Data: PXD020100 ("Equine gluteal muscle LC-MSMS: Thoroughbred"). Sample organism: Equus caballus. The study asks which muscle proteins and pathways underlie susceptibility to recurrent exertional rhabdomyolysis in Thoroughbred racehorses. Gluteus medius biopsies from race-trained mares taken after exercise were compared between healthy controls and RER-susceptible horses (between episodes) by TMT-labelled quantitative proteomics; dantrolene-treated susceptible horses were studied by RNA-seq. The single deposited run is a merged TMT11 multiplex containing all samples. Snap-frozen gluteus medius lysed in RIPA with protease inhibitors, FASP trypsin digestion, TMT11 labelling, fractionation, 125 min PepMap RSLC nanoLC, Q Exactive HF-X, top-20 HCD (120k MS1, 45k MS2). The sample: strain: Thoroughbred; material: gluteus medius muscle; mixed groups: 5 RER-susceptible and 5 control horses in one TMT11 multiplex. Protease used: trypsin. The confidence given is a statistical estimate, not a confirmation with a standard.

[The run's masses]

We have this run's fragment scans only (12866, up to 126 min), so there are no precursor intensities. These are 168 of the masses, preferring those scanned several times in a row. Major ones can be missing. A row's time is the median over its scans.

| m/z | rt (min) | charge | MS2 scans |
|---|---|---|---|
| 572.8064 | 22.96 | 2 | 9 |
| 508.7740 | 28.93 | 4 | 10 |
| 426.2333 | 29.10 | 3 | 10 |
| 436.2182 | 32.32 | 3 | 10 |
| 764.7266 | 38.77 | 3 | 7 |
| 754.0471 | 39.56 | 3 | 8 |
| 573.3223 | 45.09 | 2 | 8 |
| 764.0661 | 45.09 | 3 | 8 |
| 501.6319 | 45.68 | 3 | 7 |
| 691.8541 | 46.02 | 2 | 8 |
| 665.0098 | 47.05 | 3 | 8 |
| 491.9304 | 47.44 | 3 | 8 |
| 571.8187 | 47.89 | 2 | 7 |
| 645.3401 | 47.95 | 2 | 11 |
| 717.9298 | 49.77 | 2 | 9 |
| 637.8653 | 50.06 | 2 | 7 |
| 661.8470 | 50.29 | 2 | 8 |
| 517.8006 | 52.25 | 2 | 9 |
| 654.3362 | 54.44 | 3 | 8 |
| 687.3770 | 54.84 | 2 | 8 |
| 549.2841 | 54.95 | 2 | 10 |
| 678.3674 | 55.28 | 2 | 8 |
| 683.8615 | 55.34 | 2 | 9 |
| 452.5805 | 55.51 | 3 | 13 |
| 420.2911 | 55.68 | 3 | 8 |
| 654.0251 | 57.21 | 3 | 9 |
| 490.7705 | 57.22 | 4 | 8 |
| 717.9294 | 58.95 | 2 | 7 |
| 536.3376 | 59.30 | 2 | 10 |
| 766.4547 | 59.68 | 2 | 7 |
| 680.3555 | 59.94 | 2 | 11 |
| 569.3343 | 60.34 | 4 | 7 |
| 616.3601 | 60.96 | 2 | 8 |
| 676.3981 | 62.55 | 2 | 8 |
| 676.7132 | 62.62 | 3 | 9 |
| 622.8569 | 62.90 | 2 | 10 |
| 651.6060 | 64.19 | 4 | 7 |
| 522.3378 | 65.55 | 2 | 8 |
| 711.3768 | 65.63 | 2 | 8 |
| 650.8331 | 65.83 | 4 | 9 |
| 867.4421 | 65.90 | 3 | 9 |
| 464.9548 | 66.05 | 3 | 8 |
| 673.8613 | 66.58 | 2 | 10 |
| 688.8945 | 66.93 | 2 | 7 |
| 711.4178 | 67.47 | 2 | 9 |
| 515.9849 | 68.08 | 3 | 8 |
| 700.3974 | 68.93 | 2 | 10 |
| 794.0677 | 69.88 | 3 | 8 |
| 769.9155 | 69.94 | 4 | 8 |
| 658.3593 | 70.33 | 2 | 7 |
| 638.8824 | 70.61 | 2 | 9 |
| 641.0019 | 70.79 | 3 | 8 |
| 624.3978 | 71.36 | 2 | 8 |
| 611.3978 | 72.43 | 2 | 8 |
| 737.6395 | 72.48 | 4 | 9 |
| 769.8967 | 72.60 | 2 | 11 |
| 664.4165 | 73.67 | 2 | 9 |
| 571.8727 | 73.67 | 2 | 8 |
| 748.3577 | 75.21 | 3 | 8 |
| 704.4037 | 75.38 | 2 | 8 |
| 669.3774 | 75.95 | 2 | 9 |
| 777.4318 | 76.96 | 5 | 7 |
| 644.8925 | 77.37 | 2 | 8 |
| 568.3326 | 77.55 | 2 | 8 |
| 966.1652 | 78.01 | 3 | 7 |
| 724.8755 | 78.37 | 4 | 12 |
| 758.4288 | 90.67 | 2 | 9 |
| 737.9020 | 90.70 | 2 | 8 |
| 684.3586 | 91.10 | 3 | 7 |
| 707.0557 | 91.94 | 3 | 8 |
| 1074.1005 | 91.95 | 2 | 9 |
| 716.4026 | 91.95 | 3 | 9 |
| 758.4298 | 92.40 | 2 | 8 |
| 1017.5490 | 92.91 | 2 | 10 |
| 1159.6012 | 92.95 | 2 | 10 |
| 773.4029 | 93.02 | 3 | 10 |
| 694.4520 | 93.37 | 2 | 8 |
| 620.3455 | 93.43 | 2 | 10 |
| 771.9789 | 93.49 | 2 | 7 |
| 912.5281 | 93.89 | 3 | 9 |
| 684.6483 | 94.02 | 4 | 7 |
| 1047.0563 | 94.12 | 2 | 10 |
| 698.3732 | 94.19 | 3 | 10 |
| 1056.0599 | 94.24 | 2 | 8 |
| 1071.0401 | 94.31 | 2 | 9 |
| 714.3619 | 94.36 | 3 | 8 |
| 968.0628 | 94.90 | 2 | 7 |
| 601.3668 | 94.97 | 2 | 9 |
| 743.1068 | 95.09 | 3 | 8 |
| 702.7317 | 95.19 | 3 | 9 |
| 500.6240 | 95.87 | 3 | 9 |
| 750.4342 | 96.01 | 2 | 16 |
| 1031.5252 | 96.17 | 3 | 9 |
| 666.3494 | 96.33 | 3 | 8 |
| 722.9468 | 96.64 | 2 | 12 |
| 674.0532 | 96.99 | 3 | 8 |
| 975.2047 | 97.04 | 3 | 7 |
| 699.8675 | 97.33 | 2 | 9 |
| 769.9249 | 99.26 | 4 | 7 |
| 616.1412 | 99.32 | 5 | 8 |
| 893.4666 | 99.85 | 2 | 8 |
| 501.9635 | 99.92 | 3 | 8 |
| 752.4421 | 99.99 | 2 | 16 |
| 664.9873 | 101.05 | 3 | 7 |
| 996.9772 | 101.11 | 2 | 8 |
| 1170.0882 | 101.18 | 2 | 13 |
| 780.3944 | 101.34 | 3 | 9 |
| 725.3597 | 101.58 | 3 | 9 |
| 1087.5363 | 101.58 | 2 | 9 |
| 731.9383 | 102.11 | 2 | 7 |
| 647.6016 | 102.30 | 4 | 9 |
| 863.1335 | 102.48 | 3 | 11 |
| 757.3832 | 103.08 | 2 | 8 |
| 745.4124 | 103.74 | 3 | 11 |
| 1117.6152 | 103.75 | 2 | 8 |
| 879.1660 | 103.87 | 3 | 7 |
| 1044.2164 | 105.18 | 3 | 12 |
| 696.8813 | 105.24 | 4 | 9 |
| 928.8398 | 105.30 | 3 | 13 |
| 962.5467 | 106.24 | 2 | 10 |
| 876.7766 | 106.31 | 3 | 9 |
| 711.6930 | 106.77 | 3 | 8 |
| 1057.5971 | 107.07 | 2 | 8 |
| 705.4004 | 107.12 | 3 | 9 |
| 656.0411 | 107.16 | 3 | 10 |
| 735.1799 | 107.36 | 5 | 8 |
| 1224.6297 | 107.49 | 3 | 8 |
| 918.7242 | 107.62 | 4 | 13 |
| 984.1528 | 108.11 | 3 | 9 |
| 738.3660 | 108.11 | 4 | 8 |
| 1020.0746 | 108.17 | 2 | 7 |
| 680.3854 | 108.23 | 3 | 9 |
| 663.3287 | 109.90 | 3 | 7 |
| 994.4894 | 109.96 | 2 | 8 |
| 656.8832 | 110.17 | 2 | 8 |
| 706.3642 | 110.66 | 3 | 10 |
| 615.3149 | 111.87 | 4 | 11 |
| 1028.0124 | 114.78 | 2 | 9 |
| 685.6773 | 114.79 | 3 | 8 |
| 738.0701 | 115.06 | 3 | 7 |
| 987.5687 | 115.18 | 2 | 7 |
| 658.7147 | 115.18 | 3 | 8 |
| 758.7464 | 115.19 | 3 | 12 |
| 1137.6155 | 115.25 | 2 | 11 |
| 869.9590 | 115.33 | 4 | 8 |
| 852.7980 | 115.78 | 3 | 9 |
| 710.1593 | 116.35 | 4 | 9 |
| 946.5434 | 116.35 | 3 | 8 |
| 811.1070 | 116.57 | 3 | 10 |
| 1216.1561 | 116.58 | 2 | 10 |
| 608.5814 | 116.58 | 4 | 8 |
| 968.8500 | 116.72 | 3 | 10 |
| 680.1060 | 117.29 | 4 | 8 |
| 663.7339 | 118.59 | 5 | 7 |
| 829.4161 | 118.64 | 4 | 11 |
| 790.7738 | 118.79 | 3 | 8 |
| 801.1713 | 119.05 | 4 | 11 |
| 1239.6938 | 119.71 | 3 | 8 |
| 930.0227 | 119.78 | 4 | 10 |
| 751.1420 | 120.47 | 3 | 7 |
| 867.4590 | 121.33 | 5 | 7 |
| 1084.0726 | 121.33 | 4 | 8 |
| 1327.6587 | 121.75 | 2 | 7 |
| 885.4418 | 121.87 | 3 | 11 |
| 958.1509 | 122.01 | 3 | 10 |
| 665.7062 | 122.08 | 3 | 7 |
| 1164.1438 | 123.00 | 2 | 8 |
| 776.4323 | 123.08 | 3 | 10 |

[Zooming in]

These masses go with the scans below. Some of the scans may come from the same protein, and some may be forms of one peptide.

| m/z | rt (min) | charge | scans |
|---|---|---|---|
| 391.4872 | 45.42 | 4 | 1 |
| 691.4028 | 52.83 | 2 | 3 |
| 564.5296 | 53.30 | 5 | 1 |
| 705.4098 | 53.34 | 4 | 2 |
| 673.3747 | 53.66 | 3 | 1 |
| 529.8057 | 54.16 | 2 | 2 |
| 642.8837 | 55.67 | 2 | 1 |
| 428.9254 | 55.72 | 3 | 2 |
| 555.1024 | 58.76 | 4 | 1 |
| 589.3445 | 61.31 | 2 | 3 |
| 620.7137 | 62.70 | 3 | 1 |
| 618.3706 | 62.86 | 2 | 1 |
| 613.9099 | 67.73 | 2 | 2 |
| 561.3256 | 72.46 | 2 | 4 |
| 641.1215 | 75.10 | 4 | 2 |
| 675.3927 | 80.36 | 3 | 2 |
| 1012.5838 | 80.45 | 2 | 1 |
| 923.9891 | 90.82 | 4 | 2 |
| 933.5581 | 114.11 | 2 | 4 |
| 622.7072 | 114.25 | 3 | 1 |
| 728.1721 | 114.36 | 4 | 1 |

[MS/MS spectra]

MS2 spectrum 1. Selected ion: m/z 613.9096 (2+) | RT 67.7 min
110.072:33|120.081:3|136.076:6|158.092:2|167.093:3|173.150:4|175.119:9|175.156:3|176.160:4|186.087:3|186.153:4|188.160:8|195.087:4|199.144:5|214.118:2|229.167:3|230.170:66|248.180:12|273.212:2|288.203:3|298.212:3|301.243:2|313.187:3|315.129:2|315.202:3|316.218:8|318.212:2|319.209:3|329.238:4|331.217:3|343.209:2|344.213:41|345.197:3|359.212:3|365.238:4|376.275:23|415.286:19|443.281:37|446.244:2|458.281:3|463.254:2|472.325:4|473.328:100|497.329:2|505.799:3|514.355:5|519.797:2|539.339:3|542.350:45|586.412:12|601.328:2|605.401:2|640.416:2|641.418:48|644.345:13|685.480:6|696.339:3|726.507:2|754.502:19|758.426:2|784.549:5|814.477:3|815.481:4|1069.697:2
ID: (+229.16)-NVVVIPK(+229.16)
ID confidence: confident, 99%
From: Aldo-keto reductase family 1 member B1 (AKR1B1, A0A3Q2HCD2)
Peak labels:
- 473.328: y2
- 230.170: cleaved tag
- 641.418: b4
- 542.350: b3
- 344.213: b1
- 443.281: b2
- 376.275: y1
- 754.502: b5
- 415.286: a2
- 586.412: y3
- 316.218: a1
- 685.480: y4
- 199.144: internal-VV
- 514.355: a3
- 784.549: y5
- 298.212: internal-VVV
- 726.507: a5
- 605.401: precursor-17^2

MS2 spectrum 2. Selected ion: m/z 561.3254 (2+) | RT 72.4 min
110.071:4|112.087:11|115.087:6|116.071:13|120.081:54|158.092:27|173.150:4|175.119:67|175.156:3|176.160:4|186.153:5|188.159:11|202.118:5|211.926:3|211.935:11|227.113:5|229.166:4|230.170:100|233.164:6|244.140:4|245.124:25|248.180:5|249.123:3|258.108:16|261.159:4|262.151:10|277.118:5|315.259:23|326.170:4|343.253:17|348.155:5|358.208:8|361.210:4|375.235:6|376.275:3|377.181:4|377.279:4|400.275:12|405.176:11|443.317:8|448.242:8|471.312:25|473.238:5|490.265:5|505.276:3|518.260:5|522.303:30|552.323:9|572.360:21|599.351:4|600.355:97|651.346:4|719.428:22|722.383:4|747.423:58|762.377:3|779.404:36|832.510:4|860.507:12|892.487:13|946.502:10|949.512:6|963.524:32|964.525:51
ID: (+229.16)-IGAEFLSR
ID confidence: confident, 99%
From: Aspartate aminotransferase, cytoplasmic (GOT1, P08906)
Peak labels:
- 230.170: cleaved tag
- 600.355: b4
- 175.119: y1
- 747.423: b5
- 120.081: imm F
- 779.404: y7
- 522.303: y4
- 158.092: y1-17
- 245.124: y2-17
- 471.312: b3
- 315.259: a1
- 719.428: a5
- 572.360: a4
- 343.253: b1
- 258.108: internal-GAE
- 400.275: b2
- 860.507: b6
- 112.087: imm R-17
- 405.176: internal-GAEF
- 262.151: y2
- 552.323: precursor-18^2
- 443.317: a3
- 358.208: y3-17
- 375.235: y3
- 233.164: internal-FL-28
- 277.118: internal-EF
- 348.155: internal-AEF
- 261.159: internal-FL
- 832.510: a6
- 722.383: y6
- 651.346: y5
- 244.140: y2-18
- 505.276: y4-17
- 249.123: internal-EF-28
- 762.377: y7-17

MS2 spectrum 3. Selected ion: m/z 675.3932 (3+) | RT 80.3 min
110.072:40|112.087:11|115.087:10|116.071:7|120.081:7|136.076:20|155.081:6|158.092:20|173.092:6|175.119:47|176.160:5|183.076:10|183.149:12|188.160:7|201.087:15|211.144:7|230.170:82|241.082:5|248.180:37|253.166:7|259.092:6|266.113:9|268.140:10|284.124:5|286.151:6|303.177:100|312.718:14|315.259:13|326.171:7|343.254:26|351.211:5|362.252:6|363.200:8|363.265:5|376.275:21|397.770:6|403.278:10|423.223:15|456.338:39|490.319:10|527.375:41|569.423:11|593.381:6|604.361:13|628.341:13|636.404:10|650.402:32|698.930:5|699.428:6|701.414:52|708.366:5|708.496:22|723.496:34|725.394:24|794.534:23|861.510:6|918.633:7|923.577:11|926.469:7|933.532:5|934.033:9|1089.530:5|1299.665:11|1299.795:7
ID: (+229.16)-LIAPVAEEATVPNNK(+229.16)
ID confidence: confident, 99%
From: L-lactate dehydrogenase (LDHB, A0A3Q2LJK9)
Peak labels:
- 230.170: cleaved tag
- 701.414: y4
- 527.375: b3
- 456.338: b2
- 723.496: b5
- 343.254: b1
- 794.534: b6
- 376.275: y1
- 604.361: y3
- 315.259: a1
- 923.577: b7
- 490.319: y2
- 351.211: y4^2

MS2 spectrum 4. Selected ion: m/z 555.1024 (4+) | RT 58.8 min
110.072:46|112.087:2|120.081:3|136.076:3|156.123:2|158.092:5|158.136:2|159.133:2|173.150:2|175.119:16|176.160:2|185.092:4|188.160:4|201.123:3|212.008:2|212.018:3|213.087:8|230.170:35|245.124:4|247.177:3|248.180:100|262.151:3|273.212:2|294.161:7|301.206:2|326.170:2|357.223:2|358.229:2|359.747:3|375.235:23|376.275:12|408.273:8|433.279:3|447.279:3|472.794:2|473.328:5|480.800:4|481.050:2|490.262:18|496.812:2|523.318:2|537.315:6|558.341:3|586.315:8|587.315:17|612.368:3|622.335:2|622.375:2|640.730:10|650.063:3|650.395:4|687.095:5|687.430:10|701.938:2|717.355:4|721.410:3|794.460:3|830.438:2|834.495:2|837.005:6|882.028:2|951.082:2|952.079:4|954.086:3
ID: (+229.16)-LK(+229.16)DEEVAQLK(+229.16)K(+229.16)
ID confidence: probable, 90%
From: L-lactate dehydrogenase (LDHB, A0A3Q2LJK9)
Peak labels:
- 230.170: cleaved tag
- 376.275: y1
- 408.273: b3^2
- 537.315: b5^2
- 472.794: b4^2
- 701.938: y8^2

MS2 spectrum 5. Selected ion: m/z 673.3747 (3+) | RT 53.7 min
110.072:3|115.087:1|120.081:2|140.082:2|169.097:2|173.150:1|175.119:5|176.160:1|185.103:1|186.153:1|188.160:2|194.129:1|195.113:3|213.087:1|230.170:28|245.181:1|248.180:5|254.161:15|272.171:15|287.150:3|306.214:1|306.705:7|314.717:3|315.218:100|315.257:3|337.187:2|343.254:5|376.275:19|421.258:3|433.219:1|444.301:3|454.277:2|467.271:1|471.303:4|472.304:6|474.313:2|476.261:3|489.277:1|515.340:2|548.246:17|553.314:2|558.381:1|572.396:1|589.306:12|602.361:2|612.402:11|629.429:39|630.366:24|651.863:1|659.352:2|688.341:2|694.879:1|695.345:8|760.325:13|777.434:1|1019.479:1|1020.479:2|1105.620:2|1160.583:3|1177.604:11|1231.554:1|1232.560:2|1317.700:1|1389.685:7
ID: (+229.16)-LTADFREDPDPRK(+229.16)
ID confidence: confident, 99%
From: Aspartate aminotransferase, cytoplasmic (GOT1, P08906)
Peak labels:
- 315.218: y3^2
- 629.429: y3
- 230.170: cleaved tag
- 630.366: b4
- 376.275: y1
- 548.246: internal-DFRE
- 254.161: internal-PR
- 589.306: b8^2
- 1177.604: b8
- 612.402: y3-17
- 695.345: b10^2
- 1389.685: b10
- 306.705: y3-17^2
- 343.254: b1
- 315.257: a1
- 444.301: b2
- 421.258: y5^2
- 1160.583: b8-17
- 120.081: imm F
- 515.340: b3
- 213.087: internal-DP
- 777.434: b5
- 694.879: y9^2
- 467.271: b6^2
- 433.219: internal-FRE

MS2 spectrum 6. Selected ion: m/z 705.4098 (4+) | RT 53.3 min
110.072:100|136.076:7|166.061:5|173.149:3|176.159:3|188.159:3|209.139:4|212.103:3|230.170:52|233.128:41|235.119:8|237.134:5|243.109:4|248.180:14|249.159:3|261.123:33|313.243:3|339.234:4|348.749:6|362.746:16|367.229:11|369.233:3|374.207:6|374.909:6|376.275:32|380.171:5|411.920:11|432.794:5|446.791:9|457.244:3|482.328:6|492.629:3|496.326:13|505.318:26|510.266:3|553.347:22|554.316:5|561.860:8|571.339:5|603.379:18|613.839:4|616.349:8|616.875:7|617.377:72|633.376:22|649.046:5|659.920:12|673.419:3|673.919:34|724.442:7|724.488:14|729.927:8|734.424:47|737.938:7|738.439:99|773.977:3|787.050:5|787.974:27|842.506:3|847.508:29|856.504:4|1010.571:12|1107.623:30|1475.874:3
ID: (+229.16)-HK(+229.16)PAVNQIEVHPYLTQEK(+229.16)
ID confidence: confident, 99%
From: Aldo-keto reductase family 1 member B1 (AKR1B1, A0A3Q2HCD2)
Peak labels:
- 110.072: imm H
- 738.439: b9^2
- 617.377: b7^2
- 230.170: cleaved tag
- 734.424: y4
- 233.128: internal-PY-28
- 673.919: b8^2
- 261.123: internal-PY
- 376.275: y1
- 1107.623: y7
- 847.508: y5
- 787.974: b10^2
- 505.318: y2
- 553.347: b6^2
- 633.376: y3
- 362.746: b2^2
- 724.488: b2
- 496.326: b5^2
- 1010.571: y6
- 411.920: b7^3
- 367.229: b1
- 446.791: b4^2
- 235.119: internal-HP
- 616.349: y3-17
- 729.927: b9-17^2
- 136.076: imm Y
- 374.207: internal-PYL
- 237.134: internal-VH
- 554.316: y7^2
- 571.339: b11^3
- 243.109: internal-NQ
- 613.839: y8-18^2
- 209.139: internal-VH-28
- 856.504: b11^2
- 339.234: a1
- 492.629: b9^3
- 1475.874: b9
- 369.233: b6^3
- 510.266: internal-PAVNQ

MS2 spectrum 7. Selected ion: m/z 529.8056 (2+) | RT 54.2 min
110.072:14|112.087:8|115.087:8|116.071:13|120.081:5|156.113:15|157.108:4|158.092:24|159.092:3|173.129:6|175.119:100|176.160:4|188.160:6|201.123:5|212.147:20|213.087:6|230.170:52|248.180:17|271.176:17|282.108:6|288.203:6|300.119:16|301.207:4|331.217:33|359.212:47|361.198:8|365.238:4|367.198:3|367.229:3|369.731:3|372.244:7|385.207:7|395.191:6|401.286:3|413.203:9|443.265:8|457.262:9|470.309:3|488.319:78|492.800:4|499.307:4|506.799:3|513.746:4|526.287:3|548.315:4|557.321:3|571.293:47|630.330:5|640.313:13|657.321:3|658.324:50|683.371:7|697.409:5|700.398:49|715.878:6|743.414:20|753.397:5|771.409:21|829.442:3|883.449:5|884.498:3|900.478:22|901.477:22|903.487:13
ID: (+229.16)-EPDSILR
ID confidence: confident, 99%
From: Aspartate aminotransferase, cytoplasmic (GOT1, P08906)
Peak labels:
- 175.119: y1
- 488.319: y4
- 230.170: cleaved tag
- 658.324: b4
- 700.398: y6
- 359.212: b1
- 571.293: b3
- 331.217: a1
- 158.092: y1-17
- 771.409: b5
- 743.414: a5
- 271.176: y2-17
- 300.119: internal-PDS
- 640.313: b4-18
- 413.203: internal-PDSI
- 112.087: imm R-17
- 683.371: y6-17
- 282.108: internal-PDS-18
- 213.087: internal-PD
- 288.203: y2
- 173.129: internal-SI-28
- 753.397: b5-18
- 630.330: a4
- 201.123: internal-SI
- 157.108: y1-18
- 401.286: y3
- 470.309: y4-18
- 884.498: b6
- 526.287: internal-PDSIL

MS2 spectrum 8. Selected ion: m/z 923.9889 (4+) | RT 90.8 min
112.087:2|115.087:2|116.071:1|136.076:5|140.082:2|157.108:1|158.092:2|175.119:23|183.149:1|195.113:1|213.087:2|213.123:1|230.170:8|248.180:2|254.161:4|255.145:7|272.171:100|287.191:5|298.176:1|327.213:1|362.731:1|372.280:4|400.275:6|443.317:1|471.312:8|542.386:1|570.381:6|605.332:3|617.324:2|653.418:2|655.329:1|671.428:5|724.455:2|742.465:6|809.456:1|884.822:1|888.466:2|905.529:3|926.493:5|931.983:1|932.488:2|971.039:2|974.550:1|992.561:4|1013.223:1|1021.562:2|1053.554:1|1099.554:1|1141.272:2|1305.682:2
ID: (+229.16)-GIAVTAYSPLGSPDRPWAK(+229.16)PEDPSLLEDPR
ID confidence: probable, 90%
From: Aldo-keto reductase family 1 member B1 (AKR1B1, A0A3Q2HCD2)
Peak labels:
- 272.171: y2
- 175.119: y1
- 471.312: b3
- 230.170: cleaved tag
- 255.145: y2-17
- 570.381: b4
- 742.465: b6
- 400.275: b2
- 136.076: imm Y
- 671.428: b5
- 926.493: y8
- 287.191: b1
- 372.280: a2
- 254.161: y2-18
- 992.561: b8
- 905.529: b7
- 158.092: y1-17
- 1141.272: b28^3
- 653.418: b5-18
- 213.087: internal-PD
- 112.087: imm R-17
- 932.488: y14-18^2
- 724.455: b6-18
- 157.108: y1-18
- 809.456: b19^3
- 542.386: a4
- 655.329: internal-PSLLED
- 884.822: b21^3
- 974.550: b8-18
- 298.176: internal-SPL
- 443.317: a3

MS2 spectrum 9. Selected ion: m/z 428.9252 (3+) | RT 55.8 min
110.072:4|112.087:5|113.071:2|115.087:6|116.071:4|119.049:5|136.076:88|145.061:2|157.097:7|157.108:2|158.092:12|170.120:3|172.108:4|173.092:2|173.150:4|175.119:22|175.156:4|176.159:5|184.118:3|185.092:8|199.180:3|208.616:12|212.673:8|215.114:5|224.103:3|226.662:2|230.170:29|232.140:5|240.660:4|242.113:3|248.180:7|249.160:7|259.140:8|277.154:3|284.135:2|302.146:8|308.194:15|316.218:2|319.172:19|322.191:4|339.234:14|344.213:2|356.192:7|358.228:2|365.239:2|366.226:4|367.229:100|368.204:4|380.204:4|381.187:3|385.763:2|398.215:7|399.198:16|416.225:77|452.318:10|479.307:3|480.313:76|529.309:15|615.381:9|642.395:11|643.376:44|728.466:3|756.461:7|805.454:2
ID: (+229.16)-HIYLLPSGR
ID confidence: confident, 99%
From: Aspartate aminotransferase, cytoplasmic (GOT1, P08906)
Peak labels:
- 367.229: b1
- 136.076: imm Y
- 416.225: y4
- 480.313: b2
- 643.376: b3
- 230.170: cleaved tag
- 175.119: y1
- 319.172: y3
- 399.198: y4-17
- 529.309: y5
- 339.234: a1
- 158.092: y1-17
- 208.616: y4^2
- 642.395: y6
- 452.318: a2
- 615.381: a3
- 185.092: internal-PS
- 302.146: y3-17
- 756.461: b4
- 157.097: internal-PS-28
- 249.160: internal-IY-28
- 398.215: y4-18
- 112.087: imm R-17
- 232.140: y2
- 215.114: y2-17
- 110.072: imm H
- 322.191: b3^2
- 240.660: b2^2
- 277.154: internal-IY
- 184.118: b1^2
- 728.466: a4
- 242.113: internal-PSG
- 224.103: internal-PSG-18
- 157.108: y1-18
- 805.454: y7
- 145.061: internal-SG

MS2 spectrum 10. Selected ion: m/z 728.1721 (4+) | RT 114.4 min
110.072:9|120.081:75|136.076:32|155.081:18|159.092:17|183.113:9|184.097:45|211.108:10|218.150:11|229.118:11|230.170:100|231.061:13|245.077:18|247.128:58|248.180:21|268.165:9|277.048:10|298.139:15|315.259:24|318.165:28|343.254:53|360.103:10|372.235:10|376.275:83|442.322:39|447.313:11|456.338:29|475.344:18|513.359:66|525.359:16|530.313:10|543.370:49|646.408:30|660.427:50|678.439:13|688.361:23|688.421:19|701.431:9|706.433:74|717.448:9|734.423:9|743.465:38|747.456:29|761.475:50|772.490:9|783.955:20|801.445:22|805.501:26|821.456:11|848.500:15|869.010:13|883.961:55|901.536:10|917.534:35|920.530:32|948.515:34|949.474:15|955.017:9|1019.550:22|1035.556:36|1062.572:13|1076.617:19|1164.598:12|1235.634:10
ID: (+229.16)-IVAFTLSDPGLFK(+229.16)EWTGNVK(+229.16)
ID confidence: confident, 99%
From: Aspartate aminotransferase, cytoplasmic (GOT1, P08906)
Peak labels:
- 230.170: cleaved tag
- 376.275: y1
- 120.081: imm F
- 513.359: b3
- 343.254: b1
- 660.427: b4
- 761.475: b5
- 442.322: b2
- 743.465: b5-18
- 917.534: y12^2
- 646.408: y4
- 747.456: y5
- 315.259: a1
- 783.955: y9^2
- 1076.617: b8
- 475.344: y2
- 159.092: imm W
- 1062.572: y7
- 869.010: y11^2
- 901.536: internal-PGLFK(+229.16)E
- 772.490: internal-PGLFK(+229.16)
- 268.165: internal-PGL

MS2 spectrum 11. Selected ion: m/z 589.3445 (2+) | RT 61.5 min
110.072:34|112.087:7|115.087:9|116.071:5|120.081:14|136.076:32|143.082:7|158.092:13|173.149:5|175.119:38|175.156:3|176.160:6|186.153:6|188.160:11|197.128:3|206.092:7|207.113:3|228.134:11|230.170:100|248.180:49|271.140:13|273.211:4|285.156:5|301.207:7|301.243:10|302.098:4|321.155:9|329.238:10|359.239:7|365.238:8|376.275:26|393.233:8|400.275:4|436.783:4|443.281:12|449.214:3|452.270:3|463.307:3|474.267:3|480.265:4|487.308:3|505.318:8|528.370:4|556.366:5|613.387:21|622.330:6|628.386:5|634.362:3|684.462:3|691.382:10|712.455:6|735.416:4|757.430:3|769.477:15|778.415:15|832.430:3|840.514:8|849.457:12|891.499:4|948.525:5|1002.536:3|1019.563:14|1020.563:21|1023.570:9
ID: (+229.16)-VNLGVGAYR
ID confidence: confident, 99%
From: Aspartate aminotransferase, cytoplasmic (GOT1, P08906)
Peak labels:
- 230.170: cleaved tag
- 175.119: y1
- 136.076: imm Y
- 613.387: b4
- 769.477: b6
- 158.092: y1-17
- 849.457: y8
- 443.281: b2
- 228.134: internal-VGA
- 329.238: b1
- 301.243: a1
- 321.155: y2-17
- 840.514: b7
- 112.087: imm R-17
- 712.455: b5
- 622.330: y6
- 285.156: internal-NLG
- 556.366: b3
- 735.416: y7
- 528.370: a3
- 449.214: y4-17
- 684.462: a5
- 832.430: y8-17

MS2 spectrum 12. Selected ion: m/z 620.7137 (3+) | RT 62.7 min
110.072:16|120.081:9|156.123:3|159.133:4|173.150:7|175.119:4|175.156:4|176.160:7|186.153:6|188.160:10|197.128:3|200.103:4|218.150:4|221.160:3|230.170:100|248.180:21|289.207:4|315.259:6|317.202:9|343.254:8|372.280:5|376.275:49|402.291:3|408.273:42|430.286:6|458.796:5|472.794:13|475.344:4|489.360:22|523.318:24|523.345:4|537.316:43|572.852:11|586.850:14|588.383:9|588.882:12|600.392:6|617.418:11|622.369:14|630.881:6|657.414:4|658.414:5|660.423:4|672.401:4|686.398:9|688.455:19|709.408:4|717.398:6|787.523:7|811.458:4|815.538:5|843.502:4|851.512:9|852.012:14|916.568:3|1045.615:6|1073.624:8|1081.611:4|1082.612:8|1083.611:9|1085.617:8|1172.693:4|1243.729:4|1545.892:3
Compared with scan 4, the neutral mass is about 357.26 Da lighter. The peaks in common include scan 4's b3^2, b4^2, b5^2 and y1.
ID: (+229.16)-LK(+229.16)DEEVAQLK(+229.16)
ID confidence: confident, 99%
From: L-lactate dehydrogenase (LDHB, A0A3Q2LJK9)
Peak labels:
- 230.170: cleaved tag
- 376.275: y1
- 537.316: b5^2
- 408.273: b3^2
- 489.360: y2
- 688.455: y4
- 622.369: b7^2
- 586.850: b6^2
- 472.794: b4^2
- 617.418: y3
- 686.398: b8^2
- 343.254: b1
- 1073.624: b5
- 787.523: y5
- 1045.615: y7
- 315.259: a1
- 600.392: y3-17
- 815.538: b3
- 200.103: internal-AQ
- 1172.693: b6
- 1243.729: b7
- 916.568: y6

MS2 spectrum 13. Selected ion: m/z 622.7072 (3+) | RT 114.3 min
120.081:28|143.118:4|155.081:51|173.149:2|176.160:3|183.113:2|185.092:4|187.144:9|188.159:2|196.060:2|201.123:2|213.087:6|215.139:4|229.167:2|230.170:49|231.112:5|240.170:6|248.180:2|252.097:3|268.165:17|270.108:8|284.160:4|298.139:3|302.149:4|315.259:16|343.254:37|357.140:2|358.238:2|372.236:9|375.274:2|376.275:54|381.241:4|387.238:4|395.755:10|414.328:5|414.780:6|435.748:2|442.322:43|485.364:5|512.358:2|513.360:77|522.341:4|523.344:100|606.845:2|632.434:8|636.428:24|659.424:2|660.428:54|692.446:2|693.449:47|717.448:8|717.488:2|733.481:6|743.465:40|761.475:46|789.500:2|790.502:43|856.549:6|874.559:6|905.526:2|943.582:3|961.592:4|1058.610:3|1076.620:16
Against scan 10, the neutral mass is about 1043.56 Da lighter. Recurring here: that scan's b1, b2, b3, b4, b5, b8 and y1. Shifted by that mass, divided by the ion's charge: that scan's y12^2 to 395.755 (y5^2 here).
ID: (+229.16)-IVAFTLSDPGLFK(+229.16)
ID confidence: confident, 99%
From: Aspartate aminotransferase, cytoplasmic (GOT1, P08906)
Peak labels:
- 523.344: y2
- 513.360: b3
- 660.428: b4
- 376.275: y1
- 155.081: internal-PG
- 230.170: cleaved tag
- 693.449: y4
- 761.475: b5
- 442.322: b2
- 790.502: y5
- 743.465: b5-18
- 343.254: b1
- 120.081: imm F
- 636.428: y3
- 268.165: internal-PGL
- 315.259: a1
- 1076.620: b8
- 395.755: y5^2
- 187.144: internal-TL-28
- 270.108: internal-DPG
- 632.434: a4
- 874.559: b6
- 856.549: b6-18
- 733.481: a5
- 213.087: internal-DP
- 414.328: a2
- 485.364: a3
- 387.238: y5-17^2
- 961.592: b7
- 215.139: internal-TL
- 185.092: internal-DP-28
- 1058.610: b8-18
- 943.582: b7-18
- 183.113: internal-LS-18
- 357.140: internal-SDPG
- 905.526: y6
- 201.123: internal-LS

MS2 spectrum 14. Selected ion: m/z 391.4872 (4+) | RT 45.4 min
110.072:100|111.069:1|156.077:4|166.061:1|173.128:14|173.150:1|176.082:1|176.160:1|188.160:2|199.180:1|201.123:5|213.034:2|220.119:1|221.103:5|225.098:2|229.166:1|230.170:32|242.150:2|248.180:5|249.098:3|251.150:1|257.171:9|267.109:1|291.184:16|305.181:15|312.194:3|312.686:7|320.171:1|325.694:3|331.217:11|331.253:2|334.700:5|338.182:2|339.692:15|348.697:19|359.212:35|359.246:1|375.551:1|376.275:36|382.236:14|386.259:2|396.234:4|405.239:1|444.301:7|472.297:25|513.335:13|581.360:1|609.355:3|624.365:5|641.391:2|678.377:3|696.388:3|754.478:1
ID: (+229.16)-EHLISLQHK(+229.16)
ID confidence: possible, 40%
Could also be: (+229.16)-EHLISLHQK(+229.16) [unlikely, 25%]; (+229.16)-EHLSILHQK(+229.16) [unlikely, 5%]
Peak labels (first sequence):
- 110.072: imm H
- 376.275: y1
- 359.212: b1
- 230.170: cleaved tag
- 305.181: b3^2
- 173.128: internal-IS-28
- 513.335: y2
- 331.217: a1
- 257.171: y2^2
- 312.686: y3-17^2
- 201.123: internal-IS
- 624.365: y3-17
- 396.234: b5-18^2
- 609.355: b3
- 641.391: y3
- 242.150: internal-LQ
- 405.239: b5^2
- 754.478: y4
- 581.360: a3
- 251.150: internal-HL
- 359.246: y1-17

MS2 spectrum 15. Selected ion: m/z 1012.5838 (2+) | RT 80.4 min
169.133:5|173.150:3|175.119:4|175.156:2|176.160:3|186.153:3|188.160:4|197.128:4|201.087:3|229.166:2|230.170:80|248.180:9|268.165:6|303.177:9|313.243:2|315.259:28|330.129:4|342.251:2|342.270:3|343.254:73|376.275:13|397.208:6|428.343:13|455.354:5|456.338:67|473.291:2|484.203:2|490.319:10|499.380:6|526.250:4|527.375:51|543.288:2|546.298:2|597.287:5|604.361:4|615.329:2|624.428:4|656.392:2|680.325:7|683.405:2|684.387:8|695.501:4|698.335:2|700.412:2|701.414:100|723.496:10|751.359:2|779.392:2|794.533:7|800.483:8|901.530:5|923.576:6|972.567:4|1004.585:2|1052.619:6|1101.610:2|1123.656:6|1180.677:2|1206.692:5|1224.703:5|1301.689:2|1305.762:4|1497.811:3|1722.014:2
Same neutral mass as scan 3, at another charge and at about the same time. Shared peaks include that scan's b3, b5, b6, b7, y1, y2, y3 and y4.
ID: (+229.16)-LIAPVAEEATVPNNK(+229.16)
ID confidence: confident, 99%
From: L-lactate dehydrogenase (LDHB, A0A3Q2LJK9)
Peak labels:
- 701.414: y4
- 230.170: cleaved tag
- 343.254: b1
- 456.338: b2
- 527.375: b3
- 315.259: a1
- 428.343: a2
- 376.275: y1
- 490.319: y2
- 723.496: b5
- 684.387: y4-17
- 800.483: y5
- 794.533: b6
- 499.380: a3
- 1052.619: b8
- 923.576: b7
- 397.208: internal-PVAE
- 1123.656: b9
- 268.165: internal-APV
- 169.133: internal-PV-28
- 1224.703: b10
- 1206.692: b10-18
- 597.287: internal-PVAEEA
- 901.530: y6
- 526.250: internal-PVAEE
- 197.128: internal-PV
- 604.361: y3
- 695.501: a5
- 972.567: y7
- 624.428: b4
- 1305.762: b11-18
- 330.129: internal-AEE
- 201.087: internal-AE
- 1497.811: y12
- 1101.610: y8
- 473.291: y2-17
- 1301.689: y10
- 683.405: y4-18

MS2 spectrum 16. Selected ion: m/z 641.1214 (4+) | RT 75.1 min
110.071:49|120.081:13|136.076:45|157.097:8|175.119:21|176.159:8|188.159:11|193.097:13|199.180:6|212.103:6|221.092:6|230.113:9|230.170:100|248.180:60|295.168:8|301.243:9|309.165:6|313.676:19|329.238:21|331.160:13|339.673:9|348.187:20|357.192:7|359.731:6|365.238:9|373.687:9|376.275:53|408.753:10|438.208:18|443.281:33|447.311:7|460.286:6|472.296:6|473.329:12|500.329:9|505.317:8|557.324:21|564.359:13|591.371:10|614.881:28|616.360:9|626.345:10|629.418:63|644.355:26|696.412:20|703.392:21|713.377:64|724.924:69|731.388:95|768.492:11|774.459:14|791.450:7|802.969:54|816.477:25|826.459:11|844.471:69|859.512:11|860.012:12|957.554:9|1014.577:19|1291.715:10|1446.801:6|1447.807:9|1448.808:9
ID: (+229.16)-VNNSSLIGVGYTQTLRPGVK(+229.16)
ID confidence: confident, 99%
From: Non-selective voltage-gated ion channel VDAC2 (VDAC2, A0A9L0STX8)
Peak labels:
- 230.170: cleaved tag
- 731.388: b5
- 724.924: y11^2
- 844.471: b6
- 713.377: b5-18
- 629.418: y4
- 802.969: y13^2
- 376.275: y1
- 136.076: imm Y
- 443.281: b2
- 614.881: y9^2
- 644.355: b4
- 816.477: a6
- 703.392: a5
- 329.238: b1
- 557.324: b3
- 696.412: y10^2
- 1014.577: b8
- 774.459: y12^2
- 564.359: y8^2
- 331.160: internal-TQT
- 193.097: internal-GY-28
- 860.012: y14^2 isotope
- 826.459: b6-18
- 768.492: y5-17
- 859.512: y14^2
- 626.345: b4-18
- 957.554: b7
- 301.243: a1
- 500.329: y7^2
- 230.113: internal-TQ
- 616.360: a4
- 157.097: internal-GV
- 212.103: internal-TQ-18
- 221.092: internal-GY

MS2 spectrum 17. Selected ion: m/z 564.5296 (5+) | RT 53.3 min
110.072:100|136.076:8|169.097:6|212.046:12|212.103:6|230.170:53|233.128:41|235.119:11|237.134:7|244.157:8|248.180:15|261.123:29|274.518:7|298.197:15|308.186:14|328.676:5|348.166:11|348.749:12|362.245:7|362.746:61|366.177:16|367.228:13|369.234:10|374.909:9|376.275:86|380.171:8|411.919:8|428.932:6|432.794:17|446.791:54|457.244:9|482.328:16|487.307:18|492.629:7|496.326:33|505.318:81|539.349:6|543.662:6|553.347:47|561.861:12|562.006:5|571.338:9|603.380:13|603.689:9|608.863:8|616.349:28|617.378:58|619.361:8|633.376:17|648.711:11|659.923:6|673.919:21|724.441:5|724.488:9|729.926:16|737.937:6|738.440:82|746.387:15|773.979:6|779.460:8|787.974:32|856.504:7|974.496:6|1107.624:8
Same neutral mass as scan 6, in a different charge state and at about the same time. The peaks in common include that scan's b9^3, b10^2, b11^2, b11^3, y1, y2, y3 and y7.
ID: (+229.16)-HK(+229.16)PAVNQIEVHPYLTQEK(+229.16)
ID confidence: confident, 99%
From: Aldo-keto reductase family 1 member B1 (AKR1B1, A0A3Q2HCD2)
Peak labels:
- 110.072: imm H
- 376.275: y1
- 738.440: b9^2
- 505.318: y2
- 362.746: b2^2
- 617.378: b7^2
- 446.791: b4^2
- 230.170: cleaved tag
- 553.347: b6^2
- 233.128: internal-PY-28
- 496.326: b5^2
- 787.974: b10^2
- 261.123: internal-PY
- 616.349: y3-17
- 673.919: b8^2
- 487.307: y2-18
- 633.376: y3
- 366.177: internal-EVH
- 729.926: b9-17^2
- 298.197: b4^3
- 308.186: y3-18^2
- 367.228: b1
- 235.119: internal-HP
- 348.166: internal-EVH-18
- 369.234: b6^3
- 724.488: b2
- 571.338: b11^3
- 603.689: b12^3
- 411.919: b7^3
- 136.076: imm Y
- 244.157: y2-18^2
- 779.460: b10-17^2
- 608.863: b7-17^2
- 1107.624: y7
- 274.518: b3^3
- 856.504: b11^2
- 237.134: internal-VH
- 492.629: b9^3
- 169.097: internal-PA

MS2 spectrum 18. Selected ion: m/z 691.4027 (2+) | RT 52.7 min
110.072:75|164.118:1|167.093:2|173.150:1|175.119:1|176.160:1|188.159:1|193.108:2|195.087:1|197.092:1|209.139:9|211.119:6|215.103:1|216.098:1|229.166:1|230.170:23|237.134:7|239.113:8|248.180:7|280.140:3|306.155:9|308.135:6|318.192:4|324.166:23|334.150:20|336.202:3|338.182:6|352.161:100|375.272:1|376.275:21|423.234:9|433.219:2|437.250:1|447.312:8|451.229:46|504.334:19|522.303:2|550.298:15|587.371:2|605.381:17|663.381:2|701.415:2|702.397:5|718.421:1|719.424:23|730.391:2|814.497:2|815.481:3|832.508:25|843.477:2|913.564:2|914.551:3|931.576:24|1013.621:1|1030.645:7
ID: (+42.01)-ATHVVLNTGAK(+229.16)
ID confidence: confident, 99%
From: Aldo-keto reductase family 1 member B1 (AKR1B1, A0A3Q2HCD2)
Peak labels:
- 352.161: b3
- 110.072: imm H
- 451.229: b4
- 832.508: y6
- 931.576: y7
- 230.170: cleaved tag
- 719.424: y5
- 324.166: a3
- 376.275: y1
- 334.150: b3-18
- 504.334: y3
- 605.381: y4
- 550.298: b5
- 423.234: a4
- 209.139: internal-HV-28
- 447.312: y2
- 239.113: internal-TH
- 1030.645: y8
- 237.134: internal-HV
- 211.119: internal-TH-28
- 338.182: internal-THV
- 702.397: y5-17
- 914.551: y7-17
- 815.481: y6-17
- 336.202: internal-HVV
- 433.219: b4-18
- 701.415: y5-18
- 587.371: y4-18
- 913.564: y7-18
- 522.303: a5
- 663.381: b6
- 814.497: y6-18
- 437.250: internal-THVV
- 1013.621: y8-17
- 215.103: b2
- 216.098: internal-NT
- 197.092: b2-18

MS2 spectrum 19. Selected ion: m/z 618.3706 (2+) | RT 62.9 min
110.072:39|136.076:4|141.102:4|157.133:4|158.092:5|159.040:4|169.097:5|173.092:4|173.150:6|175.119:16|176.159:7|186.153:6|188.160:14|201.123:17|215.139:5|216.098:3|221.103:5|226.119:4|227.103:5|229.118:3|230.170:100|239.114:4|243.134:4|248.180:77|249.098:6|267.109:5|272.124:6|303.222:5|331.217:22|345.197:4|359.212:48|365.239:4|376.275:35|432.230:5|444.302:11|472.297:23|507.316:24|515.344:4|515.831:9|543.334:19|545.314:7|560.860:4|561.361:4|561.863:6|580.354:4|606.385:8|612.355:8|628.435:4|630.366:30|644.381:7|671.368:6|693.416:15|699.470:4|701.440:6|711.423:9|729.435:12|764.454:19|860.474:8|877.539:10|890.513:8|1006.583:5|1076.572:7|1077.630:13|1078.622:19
ID: (+229.16)-EIASVMK(+229.16)
ID confidence: confident, 99%
From: Aspartate aminotransferase, cytoplasmic (GOT1, P08906) (or a close relative)
Peak labels:
- 230.170: cleaved tag
- 359.212: b1
- 376.275: y1
- 630.366: b4
- 507.316: y2
- 472.297: b2
- 331.217: a1
- 543.334: b3
- 764.454: y5
- 693.416: y4
- 729.435: b5
- 444.302: a2
- 877.539: y6
- 711.423: b5-18
- 606.385: y3
- 860.474: b6
- 612.355: b4-18
- 701.440: a5
- 515.344: a3

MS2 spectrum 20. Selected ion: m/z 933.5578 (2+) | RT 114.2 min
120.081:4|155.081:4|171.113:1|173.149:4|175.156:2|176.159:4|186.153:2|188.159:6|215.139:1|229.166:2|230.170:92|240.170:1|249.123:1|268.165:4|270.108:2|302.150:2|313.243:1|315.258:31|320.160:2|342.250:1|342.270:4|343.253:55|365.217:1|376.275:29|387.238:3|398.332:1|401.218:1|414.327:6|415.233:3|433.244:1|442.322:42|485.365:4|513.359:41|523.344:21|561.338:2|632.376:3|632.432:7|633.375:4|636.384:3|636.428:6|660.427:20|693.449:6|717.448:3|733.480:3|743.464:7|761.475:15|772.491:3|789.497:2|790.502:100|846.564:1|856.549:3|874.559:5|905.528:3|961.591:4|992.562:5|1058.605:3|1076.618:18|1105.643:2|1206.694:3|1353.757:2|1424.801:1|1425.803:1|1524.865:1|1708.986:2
The same neutral mass as scan 13, in a different charge state and at about the same time. The peaks in common include that scan's b7, b8, y1, y2, y3, y4, y5 and y6.
ID: (+229.16)-IVAFTLSDPGLFK(+229.16)
ID confidence: confident, 99%
From: Aspartate aminotransferase, cytoplasmic (GOT1, P08906)
Peak labels:
- 790.502: y5
- 230.170: cleaved tag
- 343.253: b1
- 442.322: b2
- 513.359: b3
- 315.258: a1
- 376.275: y1
- 523.344: y2
- 660.427: b4
- 1076.618: b8
- 761.475: b5
- 743.464: b5-18
- 632.432: a4
- 636.428: y3
- 414.327: a2
- 693.449: y4
- 992.562: y7
- 874.559: b6
- 961.591: b7
- 268.165: internal-PGL
- 155.081: internal-PG
- 120.081: imm F
- 485.365: a3
- 733.480: a5
- 856.549: b6-18
- 415.233: internal-PGLF
- 905.528: y6
- 1058.605: b8-18
- 1206.694: y9
- 1105.643: y8
- 302.150: internal-AFT-18
- 320.160: internal-AFT
- 1353.757: y10
- 270.108: internal-DPG
- 215.139: internal-TL
- 1425.803: y11 isotope
- 249.123: internal-FT
- 846.564: a6
- 1424.801: y11
- 171.113: internal-VA
- 433.244: internal-AFTL

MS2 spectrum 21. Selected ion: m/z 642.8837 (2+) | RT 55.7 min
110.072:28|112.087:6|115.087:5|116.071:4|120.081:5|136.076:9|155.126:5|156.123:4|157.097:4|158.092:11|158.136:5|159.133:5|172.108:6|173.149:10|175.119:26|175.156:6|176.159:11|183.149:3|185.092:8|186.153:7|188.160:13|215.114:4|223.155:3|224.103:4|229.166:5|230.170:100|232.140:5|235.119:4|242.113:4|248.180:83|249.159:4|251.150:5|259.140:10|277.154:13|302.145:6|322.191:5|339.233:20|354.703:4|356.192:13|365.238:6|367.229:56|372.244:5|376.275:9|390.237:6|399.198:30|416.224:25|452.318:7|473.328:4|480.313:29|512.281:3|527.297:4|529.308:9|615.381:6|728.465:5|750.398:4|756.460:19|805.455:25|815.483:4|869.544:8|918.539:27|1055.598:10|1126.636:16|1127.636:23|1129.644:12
The same neutral mass as scan 9, at another charge and at about the same time. Shared peaks include that scan's b1, b2, b4, y1, y2, y4, y5 and y7.
ID: (+229.16)-HIYLLPSGR
ID confidence: confident, 99%
From: Aspartate aminotransferase, cytoplasmic (GOT1, P08906)
Peak labels:
- 230.170: cleaved tag
- 367.229: b1
- 399.198: y4-17
- 480.313: b2
- 110.072: imm H
- 918.539: y8
- 175.119: y1
- 416.224: y4
- 805.455: y7
- 339.233: a1
- 756.460: b4
- 277.154: internal-IY
- 158.092: y1-17
- 136.076: imm Y
- 529.308: y5
- 869.544: b5
- 185.092: internal-PS
- 452.318: a2
- 302.145: y3-17
- 112.087: imm R-17
- 390.237: internal-IYL
- 615.381: a3
- 232.140: y2
- 728.465: a4
- 249.159: internal-IY-28
- 157.097: internal-PS-28
- 242.113: internal-PSG
- 215.114: y2-17
- 224.103: internal-PSG-18
- 512.281: y5-17

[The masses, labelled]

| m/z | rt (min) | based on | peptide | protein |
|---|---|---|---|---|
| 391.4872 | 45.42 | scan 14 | (+229.16)-EHLISLQHK(+229.16) (only a guess) | - |
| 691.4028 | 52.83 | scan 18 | (+42.01)-ATHVVLNTGAK(+229.16) | AKR1B1 |
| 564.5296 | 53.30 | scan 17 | (+229.16)-HK(+229.16)PAVNQIEVHPYLTQEK(+229.16) | AKR1B1 |
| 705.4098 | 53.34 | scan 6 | (+229.16)-HK(+229.16)PAVNQIEVHPYLTQEK(+229.16) | AKR1B1 |
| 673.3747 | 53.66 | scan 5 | (+229.16)-LTADFREDPDPRK(+229.16) | GOT1 |
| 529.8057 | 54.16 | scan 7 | (+229.16)-EPDSILR | GOT1 |
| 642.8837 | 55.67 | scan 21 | (+229.16)-HIYLLPSGR | GOT1 |
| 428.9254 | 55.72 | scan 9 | (+229.16)-HIYLLPSGR | GOT1 |
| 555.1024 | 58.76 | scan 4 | (+229.16)-LK(+229.16)DEEVAQLK(+229.16)K(+229.16) | LDHB |
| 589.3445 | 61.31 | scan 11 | (+229.16)-VNLGVGAYR | GOT1 |
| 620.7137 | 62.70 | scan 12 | (+229.16)-LK(+229.16)DEEVAQLK(+229.16) | LDHB |
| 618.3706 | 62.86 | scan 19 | (+229.16)-EIASVMK(+229.16) | GOT1 (or a close relative) |
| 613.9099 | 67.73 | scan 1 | (+229.16)-NVVVIPK(+229.16) | AKR1B1 |
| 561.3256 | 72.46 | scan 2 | (+229.16)-IGAEFLSR | GOT1 |
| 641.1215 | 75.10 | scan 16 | (+229.16)-VNNSSLIGVGYTQTLRPGVK(+229.16) | VDAC2 |
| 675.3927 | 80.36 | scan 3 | (+229.16)-LIAPVAEEATVPNNK(+229.16) | LDHB |
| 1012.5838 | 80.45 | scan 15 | (+229.16)-LIAPVAEEATVPNNK(+229.16) | LDHB |
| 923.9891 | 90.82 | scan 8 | (+229.16)-GIAVTAYSPLGSPDRPWAK(+229.16)PEDPSLLEDPR | AKR1B1 |
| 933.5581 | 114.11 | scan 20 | (+229.16)-IVAFTLSDPGLFK(+229.16) | GOT1 |
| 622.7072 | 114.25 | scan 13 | (+229.16)-IVAFTLSDPGLFK(+229.16) | GOT1 |
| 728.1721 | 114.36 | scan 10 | (+229.16)-IVAFTLSDPGLFK(+229.16)EWTGNVK(+229.16) | GOT1 |

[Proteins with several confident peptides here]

- Scans 1, 6, 8, 17 and 18: 4 peptides of Aldo-keto reductase family 1 member B1 (AKR1B1, A0A3Q2HCD2). These scans cover residues 35-45, 211-228, 237-266 and 290-296 of its 336 residues.
- Scans 2, 5, 7, 9, 10, 11, 13, 19, 20 and 21: 8 peptides of Aspartate aminotransferase, cytoplasmic (GOT1, P08906). These scans cover residues 21-42, 115-122, 208-214, 277-283, 306-325 and 379-387 of its 413 residues. 1 of the peptides could also come from a close relative.
- Scans 3, 4, 12 and 15: 3 peptides of L-lactate dehydrogenase (LDHB, A0A3Q2LJK9). These scans cover residues 65-79 and 365-375 of its 390 residues.